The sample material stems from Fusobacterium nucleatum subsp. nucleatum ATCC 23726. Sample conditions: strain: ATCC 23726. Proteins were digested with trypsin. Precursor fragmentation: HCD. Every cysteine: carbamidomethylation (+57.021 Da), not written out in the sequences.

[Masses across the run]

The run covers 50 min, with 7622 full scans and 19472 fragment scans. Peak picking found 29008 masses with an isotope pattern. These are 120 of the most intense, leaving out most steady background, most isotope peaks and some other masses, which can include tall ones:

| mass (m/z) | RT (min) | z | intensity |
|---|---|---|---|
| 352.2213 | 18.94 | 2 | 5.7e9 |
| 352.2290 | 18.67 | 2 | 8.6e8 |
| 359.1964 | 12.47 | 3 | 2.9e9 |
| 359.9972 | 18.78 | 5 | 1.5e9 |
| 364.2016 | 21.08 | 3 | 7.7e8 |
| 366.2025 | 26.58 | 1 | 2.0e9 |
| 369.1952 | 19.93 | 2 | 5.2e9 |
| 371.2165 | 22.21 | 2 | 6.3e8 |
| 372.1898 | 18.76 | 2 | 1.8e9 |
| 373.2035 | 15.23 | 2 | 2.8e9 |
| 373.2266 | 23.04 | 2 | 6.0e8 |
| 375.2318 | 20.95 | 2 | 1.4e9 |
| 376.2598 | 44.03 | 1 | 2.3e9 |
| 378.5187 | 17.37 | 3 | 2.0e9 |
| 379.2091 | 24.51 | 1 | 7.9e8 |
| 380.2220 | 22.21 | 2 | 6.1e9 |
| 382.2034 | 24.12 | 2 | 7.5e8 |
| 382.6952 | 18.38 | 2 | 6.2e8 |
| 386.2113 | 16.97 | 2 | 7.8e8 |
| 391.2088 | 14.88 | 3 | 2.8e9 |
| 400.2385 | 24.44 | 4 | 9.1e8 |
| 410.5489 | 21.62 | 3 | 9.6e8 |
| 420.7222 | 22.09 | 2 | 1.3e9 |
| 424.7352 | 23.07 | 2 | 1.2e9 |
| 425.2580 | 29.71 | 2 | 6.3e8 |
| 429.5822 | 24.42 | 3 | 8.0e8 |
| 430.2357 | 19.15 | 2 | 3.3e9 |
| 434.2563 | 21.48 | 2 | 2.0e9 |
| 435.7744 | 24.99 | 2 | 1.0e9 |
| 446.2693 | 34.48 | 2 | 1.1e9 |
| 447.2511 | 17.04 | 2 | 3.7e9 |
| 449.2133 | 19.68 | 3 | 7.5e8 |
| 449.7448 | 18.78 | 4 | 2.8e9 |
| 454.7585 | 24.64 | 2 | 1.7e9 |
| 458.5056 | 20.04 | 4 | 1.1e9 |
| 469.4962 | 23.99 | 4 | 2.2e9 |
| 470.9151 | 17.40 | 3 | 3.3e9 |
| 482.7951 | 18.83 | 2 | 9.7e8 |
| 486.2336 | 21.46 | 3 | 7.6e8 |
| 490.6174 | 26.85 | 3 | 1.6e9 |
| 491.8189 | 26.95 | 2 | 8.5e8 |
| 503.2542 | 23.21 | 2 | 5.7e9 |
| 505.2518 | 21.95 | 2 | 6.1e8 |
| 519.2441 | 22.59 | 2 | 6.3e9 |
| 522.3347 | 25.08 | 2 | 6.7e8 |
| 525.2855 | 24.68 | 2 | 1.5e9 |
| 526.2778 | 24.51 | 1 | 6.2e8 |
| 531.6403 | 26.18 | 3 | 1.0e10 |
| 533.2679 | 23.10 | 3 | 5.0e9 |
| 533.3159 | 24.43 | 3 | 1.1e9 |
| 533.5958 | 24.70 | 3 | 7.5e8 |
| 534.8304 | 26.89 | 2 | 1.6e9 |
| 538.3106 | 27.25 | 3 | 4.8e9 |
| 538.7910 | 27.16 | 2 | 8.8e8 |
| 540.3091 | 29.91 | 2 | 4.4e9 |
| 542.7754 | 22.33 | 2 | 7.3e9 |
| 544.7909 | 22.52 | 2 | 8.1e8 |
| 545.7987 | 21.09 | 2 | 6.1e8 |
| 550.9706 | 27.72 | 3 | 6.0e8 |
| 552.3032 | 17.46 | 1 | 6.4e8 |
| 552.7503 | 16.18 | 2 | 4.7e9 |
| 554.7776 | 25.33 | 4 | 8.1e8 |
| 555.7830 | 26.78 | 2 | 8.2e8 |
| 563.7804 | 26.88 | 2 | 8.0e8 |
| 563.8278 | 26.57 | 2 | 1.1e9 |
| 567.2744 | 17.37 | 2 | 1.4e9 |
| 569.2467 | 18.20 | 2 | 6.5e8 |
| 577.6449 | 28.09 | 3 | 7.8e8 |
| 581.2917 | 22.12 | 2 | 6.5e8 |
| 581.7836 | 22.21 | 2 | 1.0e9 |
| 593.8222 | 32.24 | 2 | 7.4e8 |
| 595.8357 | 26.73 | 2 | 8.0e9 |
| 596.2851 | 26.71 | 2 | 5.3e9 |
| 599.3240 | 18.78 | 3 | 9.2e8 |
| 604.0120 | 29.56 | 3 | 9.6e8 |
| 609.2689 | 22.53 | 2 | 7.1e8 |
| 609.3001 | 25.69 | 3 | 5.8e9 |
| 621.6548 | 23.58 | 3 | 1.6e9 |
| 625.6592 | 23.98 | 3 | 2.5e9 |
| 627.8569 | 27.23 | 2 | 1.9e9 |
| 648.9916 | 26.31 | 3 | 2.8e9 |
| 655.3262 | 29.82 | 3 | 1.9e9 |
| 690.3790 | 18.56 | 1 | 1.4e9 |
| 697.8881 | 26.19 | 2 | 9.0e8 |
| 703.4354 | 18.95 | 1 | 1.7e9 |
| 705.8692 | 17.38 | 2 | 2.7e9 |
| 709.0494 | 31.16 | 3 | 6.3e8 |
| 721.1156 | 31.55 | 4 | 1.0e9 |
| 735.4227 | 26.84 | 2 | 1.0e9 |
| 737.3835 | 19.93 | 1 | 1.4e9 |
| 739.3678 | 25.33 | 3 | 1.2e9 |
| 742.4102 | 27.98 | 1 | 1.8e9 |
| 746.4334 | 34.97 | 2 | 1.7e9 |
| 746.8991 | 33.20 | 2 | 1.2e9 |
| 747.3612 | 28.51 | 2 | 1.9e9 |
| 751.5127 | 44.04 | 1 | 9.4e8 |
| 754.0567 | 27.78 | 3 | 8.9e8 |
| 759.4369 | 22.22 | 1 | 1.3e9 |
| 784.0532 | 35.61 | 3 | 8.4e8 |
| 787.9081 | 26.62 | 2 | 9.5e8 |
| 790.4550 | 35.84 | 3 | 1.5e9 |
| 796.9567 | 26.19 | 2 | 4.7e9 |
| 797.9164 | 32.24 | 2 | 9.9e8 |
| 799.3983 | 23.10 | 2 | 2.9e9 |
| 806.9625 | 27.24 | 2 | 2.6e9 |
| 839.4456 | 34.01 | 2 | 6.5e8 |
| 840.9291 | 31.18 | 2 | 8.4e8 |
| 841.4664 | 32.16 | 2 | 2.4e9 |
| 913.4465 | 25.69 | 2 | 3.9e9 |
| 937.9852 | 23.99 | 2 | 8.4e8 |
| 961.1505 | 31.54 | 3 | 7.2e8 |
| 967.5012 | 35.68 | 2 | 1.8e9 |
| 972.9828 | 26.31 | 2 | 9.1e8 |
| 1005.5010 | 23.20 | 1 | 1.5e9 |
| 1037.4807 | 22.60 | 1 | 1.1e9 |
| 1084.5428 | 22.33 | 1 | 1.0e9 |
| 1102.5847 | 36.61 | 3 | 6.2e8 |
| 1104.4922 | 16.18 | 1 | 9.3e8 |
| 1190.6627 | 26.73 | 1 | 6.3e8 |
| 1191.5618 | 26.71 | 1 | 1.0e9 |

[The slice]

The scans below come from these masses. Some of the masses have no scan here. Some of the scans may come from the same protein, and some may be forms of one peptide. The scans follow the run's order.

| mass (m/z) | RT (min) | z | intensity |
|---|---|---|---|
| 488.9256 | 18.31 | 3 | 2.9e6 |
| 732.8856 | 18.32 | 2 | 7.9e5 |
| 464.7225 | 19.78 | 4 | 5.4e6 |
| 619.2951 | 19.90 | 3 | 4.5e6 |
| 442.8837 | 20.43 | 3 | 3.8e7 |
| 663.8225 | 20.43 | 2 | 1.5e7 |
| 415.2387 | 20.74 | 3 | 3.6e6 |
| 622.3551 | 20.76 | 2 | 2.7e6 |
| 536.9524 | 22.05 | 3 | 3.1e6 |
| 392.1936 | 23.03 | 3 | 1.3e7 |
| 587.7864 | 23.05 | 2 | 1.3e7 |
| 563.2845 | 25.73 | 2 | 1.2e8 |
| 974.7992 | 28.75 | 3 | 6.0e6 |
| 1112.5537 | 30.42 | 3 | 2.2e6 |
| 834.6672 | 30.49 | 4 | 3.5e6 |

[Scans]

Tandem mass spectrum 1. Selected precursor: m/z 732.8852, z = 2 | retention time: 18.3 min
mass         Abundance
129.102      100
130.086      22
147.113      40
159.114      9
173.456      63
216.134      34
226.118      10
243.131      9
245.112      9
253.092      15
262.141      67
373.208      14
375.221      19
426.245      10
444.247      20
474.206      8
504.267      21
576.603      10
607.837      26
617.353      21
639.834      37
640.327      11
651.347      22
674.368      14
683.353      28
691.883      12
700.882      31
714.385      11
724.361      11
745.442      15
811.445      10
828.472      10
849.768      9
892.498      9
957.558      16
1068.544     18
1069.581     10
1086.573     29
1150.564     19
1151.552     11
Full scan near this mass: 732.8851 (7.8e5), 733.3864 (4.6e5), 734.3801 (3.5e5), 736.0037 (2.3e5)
Top hit: VSKEEM[Oxidation]KIEIDK
Conf.: secure, 99%
Fragment annotation: y1 147.113 | y2 262.141 | y3 375.221 | y4 504.267 | y5 617.353 | y6 745.442 | y9 1150.564 | y10 2+ 639.834 | y11 2+ 683.353 | b4 444.247 | y1-H2O 129.102 | y1-NH3 130.086 | y2-NH3 245.112 | y9-CH4SO 1086.573 | y10-CH4SO 2+ 607.837 | a2 159.114 | parent-CH4SO 2+ 700.882 | parent-NH3 2+ 724.361 | internal SK 216.134

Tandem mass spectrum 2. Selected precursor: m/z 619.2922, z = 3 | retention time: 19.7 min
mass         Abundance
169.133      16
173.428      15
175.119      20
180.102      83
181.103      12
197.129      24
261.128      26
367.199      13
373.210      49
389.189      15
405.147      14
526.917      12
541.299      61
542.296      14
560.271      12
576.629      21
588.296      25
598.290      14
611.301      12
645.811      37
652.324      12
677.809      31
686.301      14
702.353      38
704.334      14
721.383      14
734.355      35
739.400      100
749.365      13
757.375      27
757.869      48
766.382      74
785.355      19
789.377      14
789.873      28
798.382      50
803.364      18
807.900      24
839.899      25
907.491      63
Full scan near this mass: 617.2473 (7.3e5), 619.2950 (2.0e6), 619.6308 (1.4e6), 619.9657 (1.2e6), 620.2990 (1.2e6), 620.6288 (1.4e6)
Top hit: LM[Oxidation]QIDEYKDRM[Oxidation]PER
Conf.: probable, 90%
Fragment annotation: y1 175.119 | y10 2+ 677.809 | y11 2+ 734.355 | y12 2+ 798.382 | b2 261.128 | b3 389.189 | y11-CH4SO 2+ 702.353 | y12-CH4SO 2+ 766.382 | y12-H2O 2+ 789.377 | y12-NH3 2+ 789.873 | b2-CH4SO 197.129 | b10-H2O 2+ 645.811

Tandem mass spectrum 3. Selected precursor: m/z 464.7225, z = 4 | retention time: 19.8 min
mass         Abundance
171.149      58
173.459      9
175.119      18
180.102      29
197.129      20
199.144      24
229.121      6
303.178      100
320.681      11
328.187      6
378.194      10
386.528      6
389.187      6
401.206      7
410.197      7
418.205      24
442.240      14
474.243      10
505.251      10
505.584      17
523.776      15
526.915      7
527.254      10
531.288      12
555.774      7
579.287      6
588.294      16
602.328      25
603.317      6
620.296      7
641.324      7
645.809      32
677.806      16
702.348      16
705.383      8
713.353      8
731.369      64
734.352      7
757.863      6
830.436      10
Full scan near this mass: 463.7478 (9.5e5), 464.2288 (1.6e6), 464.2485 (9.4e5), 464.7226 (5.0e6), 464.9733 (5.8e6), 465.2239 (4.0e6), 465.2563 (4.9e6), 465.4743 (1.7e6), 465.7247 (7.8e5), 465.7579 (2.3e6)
The same neutral mass as scan 2, at another charge and at about the same time. Shared peaks include that scan's b3, y1, y10 2+ and y11 2+.
Top hit: LM[Oxidation]QIDEYKDRM[Oxidation]PER
Conf.: secure, 99%
Fragment annotation: y1 175.119 | y6 2+ 410.197 | y7 2+ 474.243 | y8 2+ 555.774 | y9 2+ 620.296 | y10 2+ 677.806 | y11 2+ 734.352 | b3 389.187 | y6-CH4SO 2+ 378.194 | y7-CH4SO 2+ 442.240 | y8-CH4SO 2+ 523.776 | y9-CH4SO 2+ 588.294 | y11-CH4SO 2+ 702.348 | b2-CH4SO 197.129 | b10-H2O 2+ 645.809

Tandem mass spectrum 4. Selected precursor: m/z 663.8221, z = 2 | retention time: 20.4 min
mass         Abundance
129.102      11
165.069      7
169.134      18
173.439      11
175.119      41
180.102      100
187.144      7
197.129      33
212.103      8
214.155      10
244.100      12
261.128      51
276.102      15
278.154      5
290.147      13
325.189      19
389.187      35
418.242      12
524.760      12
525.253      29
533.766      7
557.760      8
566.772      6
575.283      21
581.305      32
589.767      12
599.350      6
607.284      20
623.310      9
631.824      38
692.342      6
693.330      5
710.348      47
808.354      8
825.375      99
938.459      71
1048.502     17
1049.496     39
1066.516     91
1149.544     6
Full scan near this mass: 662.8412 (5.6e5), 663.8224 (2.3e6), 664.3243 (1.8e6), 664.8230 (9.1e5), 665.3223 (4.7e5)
Relative to scan 2, the neutral mass is about 529.23 Da lighter. The peaks in common include that scan's b2, b3 and y1. Moved by the same mass, divided by the ion's charge: scan 2's y12 2+ to 533.766 (y8 2+ here).
Top hit: LM[Oxidation]QIDEYKDR
Conf.: secure, 99%
Fragment annotation: y1 175.119 | y2 290.147 | y3 418.242 | y4 581.305 | y5 710.348 | y6 825.375 | y7 938.459 | y8 1066.516 | y8 2+ 533.766 | y9 2+ 607.284 | b2 261.128 | b3 389.187 | y5-H2O 692.342 | y6-NH3 808.354 | y8-H2O 1048.502 | y8-NH3 1049.496 | y8-H2O 2+ 524.760 | y8-NH3 2+ 525.253 | y9-CH4SO 2+ 575.283 | b2-CH4SO 197.129 | b3-CH4SO 325.189 | parent-CH4SO 2+ 631.824 | internal M[Oxidation]Q 276.102

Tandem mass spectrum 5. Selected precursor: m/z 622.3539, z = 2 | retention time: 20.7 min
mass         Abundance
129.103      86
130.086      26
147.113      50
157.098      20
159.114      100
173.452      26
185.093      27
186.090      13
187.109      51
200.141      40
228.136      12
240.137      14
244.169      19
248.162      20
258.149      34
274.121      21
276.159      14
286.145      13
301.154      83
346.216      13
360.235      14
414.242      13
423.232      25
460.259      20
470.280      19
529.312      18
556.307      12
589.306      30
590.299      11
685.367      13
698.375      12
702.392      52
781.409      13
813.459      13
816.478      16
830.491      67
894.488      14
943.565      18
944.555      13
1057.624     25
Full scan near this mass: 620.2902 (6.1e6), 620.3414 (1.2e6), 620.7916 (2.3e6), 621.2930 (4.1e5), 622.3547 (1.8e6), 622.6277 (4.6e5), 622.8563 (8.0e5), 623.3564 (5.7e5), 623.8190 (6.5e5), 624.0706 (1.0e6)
Top hit: SVNIKIENAQK
Conf.: secure, 99%
Fragment annotation: y1 147.113 | y3 346.216 | y4 460.259 | y5 589.306 | y6 702.392 | y7 830.491 | y8 943.565 | y9 1057.624 | y9 2+ 529.312 | b2 187.109 | b3 301.154 | b4 414.242 | y1-H2O 129.103 | y1-NH3 130.086 | y2-NH3 258.149 | y5-H2O 2+ 286.145 | y6-NH3 685.367 | y7-NH3 813.459 | a2 159.114 | internal NA 186.090 | internal NI-CO 200.141 | internal NI 228.136

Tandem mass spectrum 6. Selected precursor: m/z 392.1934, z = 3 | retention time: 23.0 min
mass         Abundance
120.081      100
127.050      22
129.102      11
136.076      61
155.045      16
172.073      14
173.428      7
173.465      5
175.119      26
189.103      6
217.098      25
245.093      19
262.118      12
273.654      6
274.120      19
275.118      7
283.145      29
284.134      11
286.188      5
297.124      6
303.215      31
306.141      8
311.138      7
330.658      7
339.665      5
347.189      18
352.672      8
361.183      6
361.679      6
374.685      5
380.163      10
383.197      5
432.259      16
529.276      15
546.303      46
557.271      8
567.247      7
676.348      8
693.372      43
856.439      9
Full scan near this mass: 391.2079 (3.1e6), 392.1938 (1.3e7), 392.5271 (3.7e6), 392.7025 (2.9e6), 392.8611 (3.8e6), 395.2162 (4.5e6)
Top hit: GNFYFNEKR
Conf.: secure, 99%
Fragment annotation: y1 175.119 | y2 303.215 | y3 432.259 | y4 546.303 | y4 2+ 273.654 | y5 693.372 | y5 2+ 347.189 | y6 856.439 | b2 172.073 | y2-NH3 286.188 | y4-NH3 529.276 | y5-NH3 676.348 | b2-NH3 155.045 | internal NF 262.118 | internal FY-CO 283.145 | internal FY 311.138 | immonium F 120.081 | immonium Y 136.076

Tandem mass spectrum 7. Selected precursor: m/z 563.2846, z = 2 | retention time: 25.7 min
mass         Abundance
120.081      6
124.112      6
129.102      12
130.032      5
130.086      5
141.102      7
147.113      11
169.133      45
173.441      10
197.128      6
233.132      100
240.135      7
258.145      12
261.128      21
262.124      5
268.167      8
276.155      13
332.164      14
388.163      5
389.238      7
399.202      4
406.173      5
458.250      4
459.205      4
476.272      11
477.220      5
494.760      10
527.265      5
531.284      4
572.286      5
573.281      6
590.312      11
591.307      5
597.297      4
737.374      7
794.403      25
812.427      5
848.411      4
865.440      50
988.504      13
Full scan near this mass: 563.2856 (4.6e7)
Top hit: M[Oxidation]IAGFNSIEK
Conf.: secure, 99%
Fragment annotation: y1 147.113 | y2 276.155 | y3 389.238 | y4 476.272 | y5 590.312 | y6 737.374 | y7 794.403 | y8 865.440 | b2 261.128 | b3 332.164 | y1-H2O 129.102 | y1-NH3 130.086 | y2-H2O 258.145 | y5-NH3 573.281 | y8-NH3 848.411 | b2-CH4SO 197.128 | b3-CH4SO 268.167 | a2 233.132 | parent-CH4SO 2+ 531.284 | internal GFNS 406.173 | immonium F 120.081

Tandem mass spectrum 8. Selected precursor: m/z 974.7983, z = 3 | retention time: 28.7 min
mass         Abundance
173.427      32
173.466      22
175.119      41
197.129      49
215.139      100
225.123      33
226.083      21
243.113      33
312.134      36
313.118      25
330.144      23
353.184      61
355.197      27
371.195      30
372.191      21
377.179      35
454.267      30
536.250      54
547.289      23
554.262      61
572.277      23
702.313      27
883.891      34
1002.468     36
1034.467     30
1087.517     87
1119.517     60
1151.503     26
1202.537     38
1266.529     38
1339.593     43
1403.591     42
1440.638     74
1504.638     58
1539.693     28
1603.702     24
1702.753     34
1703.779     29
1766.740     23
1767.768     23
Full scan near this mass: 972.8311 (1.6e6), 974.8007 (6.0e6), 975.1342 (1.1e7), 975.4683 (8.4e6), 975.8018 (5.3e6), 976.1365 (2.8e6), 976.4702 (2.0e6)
Top hit: EIQNSIGITTVYVTHDQEEAM[Oxidation]AVSDR
Conf.: secure, 99%
Fragment annotation: y1 175.119 | y3 377.179 | y5 547.289 | y10 1151.503 | y11 1266.529 | y12 1403.591 | y13 1504.638 | y14 1603.702 | y15 1766.740 | y15 2+ 883.891 | y18 2+ 1034.467 | y20 2+ 1119.517 | b3 371.195 | b5 572.277 | y11-CH4SO 1202.537 | y12-CH4SO 1339.593 | y13-CH4SO 1440.638 | y18-CH4SO 2+ 1002.468 | b2-H2O 225.123 | b3-H2O 353.184 | b5-H2O 554.262 | a2 215.139 | internal QNS-H2O 312.134 | internal QNS 330.144 | internal NSIG 372.191

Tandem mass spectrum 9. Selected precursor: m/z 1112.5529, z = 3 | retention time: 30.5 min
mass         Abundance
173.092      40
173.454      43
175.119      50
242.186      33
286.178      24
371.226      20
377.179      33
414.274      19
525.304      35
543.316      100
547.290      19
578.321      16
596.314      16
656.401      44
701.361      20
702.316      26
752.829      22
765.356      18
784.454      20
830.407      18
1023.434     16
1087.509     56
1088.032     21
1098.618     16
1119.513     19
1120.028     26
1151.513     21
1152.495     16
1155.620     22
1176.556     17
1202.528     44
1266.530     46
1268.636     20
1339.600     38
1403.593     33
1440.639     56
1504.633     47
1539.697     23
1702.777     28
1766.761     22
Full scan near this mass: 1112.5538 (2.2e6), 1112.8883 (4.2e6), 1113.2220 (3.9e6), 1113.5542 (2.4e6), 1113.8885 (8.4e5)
Against scan 8, the neutral mass is about 413.26 Da heavier. The peaks in common include that scan's y3, y5, y10, y11, y12, y13, y15 and y20 2+. Shifted by that mass: scan 8's b3 to 784.454 (b7 here).
Top hit: TAIKEIQNSIGITTVYVTHDQEEAM[Oxidation]AVSDR
Conf.: secure, 99%
Fragment annotation: y1 175.119 | y3 377.179 | y5 547.290 | y7 765.356 | y9 1023.434 | y10 1151.513 | y11 1266.530 | y12 1403.593 | y13 1504.633 | y13 2+ 752.829 | y15 1766.761 | y20 2+ 1119.513 | b2 173.092 | b3 286.178 | b4 414.274 | b5 543.316 | b6 656.401 | b7 784.454 | b10 1098.618 | b11 1155.620 | b11 2+ 578.321 | y7-CH4SO 701.361 | y8-CH4SO 830.407 | y10-CH4SO 1087.509 | y11-CH4SO 1202.528 | y13-CH4SO 1440.639 | y14-CH4SO 1539.697 | y15-CH4SO 1702.777 | b5-H2O 525.304 | internal IK 242.186

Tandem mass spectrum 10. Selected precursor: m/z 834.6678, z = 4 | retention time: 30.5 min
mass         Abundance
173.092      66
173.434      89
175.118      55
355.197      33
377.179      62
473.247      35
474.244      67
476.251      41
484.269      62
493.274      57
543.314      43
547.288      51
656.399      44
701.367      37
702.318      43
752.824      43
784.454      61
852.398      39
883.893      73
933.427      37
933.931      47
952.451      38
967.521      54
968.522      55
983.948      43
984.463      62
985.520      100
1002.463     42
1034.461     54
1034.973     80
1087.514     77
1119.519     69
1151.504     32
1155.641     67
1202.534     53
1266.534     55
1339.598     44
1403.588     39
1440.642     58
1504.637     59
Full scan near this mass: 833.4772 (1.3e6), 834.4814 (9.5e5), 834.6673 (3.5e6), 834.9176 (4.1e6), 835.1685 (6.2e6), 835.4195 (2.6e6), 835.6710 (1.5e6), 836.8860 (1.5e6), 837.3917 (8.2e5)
Same neutral mass as scan 9, in a different charge state and at about the same time. The peaks in common include that scan's y3, y5, y10, y11, y12, y13, y13 2+ and y20 2+.
Top hit: TAIKEIQNSIGITTVYVTHDQEEAM[Oxidation]AVSDR
Conf.: secure, 99%
Fragment annotation: y1 175.118 | y3 377.179 | y4 476.251 | y5 547.288 | y10 1151.504 | y11 1266.534 | y12 1403.588 | y13 1504.637 | y13 2+ 752.824 | y15 2+ 883.893 | y16 2+ 933.427 | y17 2+ 983.948 | y18 2+ 1034.461 | y20 2+ 1119.519 | b2 173.092 | b5 543.314 | b6 656.399 | b7 784.454 | b9 985.520 | b9 2+ 493.274 | b11 1155.641 | y11-CH4SO 1202.534 | y12-CH4SO 1339.598 | y13-CH4SO 1440.642 | b9-H2O 967.521 | b9-NH3 968.522 | b9-H2O 2+ 484.269 | y16 2+ isotope 933.931

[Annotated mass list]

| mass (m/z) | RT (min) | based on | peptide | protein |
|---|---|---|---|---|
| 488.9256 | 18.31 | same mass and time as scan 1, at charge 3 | VSKEEM[Oxidation]KIEIDK | fbpC |
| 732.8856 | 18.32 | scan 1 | VSKEEM[Oxidation]KIEIDK | fbpC |
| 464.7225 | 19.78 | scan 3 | LM[Oxidation]QIDEYKDRM[Oxidation]PER | fbpC |
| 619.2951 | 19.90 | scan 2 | LM[Oxidation]QIDEYKDRM[Oxidation]PER | fbpC |
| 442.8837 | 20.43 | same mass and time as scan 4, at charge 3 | LM[Oxidation]QIDEYKDR | fbpC |
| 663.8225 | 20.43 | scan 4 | LM[Oxidation]QIDEYKDR | fbpC |
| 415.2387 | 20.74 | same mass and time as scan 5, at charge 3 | SVNIKIENAQK | fbpC |
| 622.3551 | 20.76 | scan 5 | SVNIKIENAQK | fbpC |
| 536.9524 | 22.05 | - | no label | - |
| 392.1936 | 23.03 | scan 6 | GNFYFNEKR | fbpC |
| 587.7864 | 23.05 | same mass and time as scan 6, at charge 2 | GNFYFNEKR | fbpC |
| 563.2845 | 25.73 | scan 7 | M[Oxidation]IAGFNSIEK | fbpC |
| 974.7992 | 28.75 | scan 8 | EIQNSIGITTVYVTHDQEEAM[Oxidation]AVSDR | fbpC |
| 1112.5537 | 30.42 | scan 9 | TAIKEIQNSIGITTVYVTHDQEEAM[Oxidation]AVSDR | fbpC |
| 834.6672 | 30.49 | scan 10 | TAIKEIQNSIGITTVYVTHDQEEAM[Oxidation]AVSDR | fbpC |

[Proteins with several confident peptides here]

- Scans 1, 2, 3, 4, 5, 6, 7, 8, 9 and 10: 8 peptides of Fe(3+) ions import ATP-binding protein FbpC (fbpC, Q8RGC8). These scans cover residues 2-12, 49-67, 106-117, 121-134 and 175-204 of its 371 residues.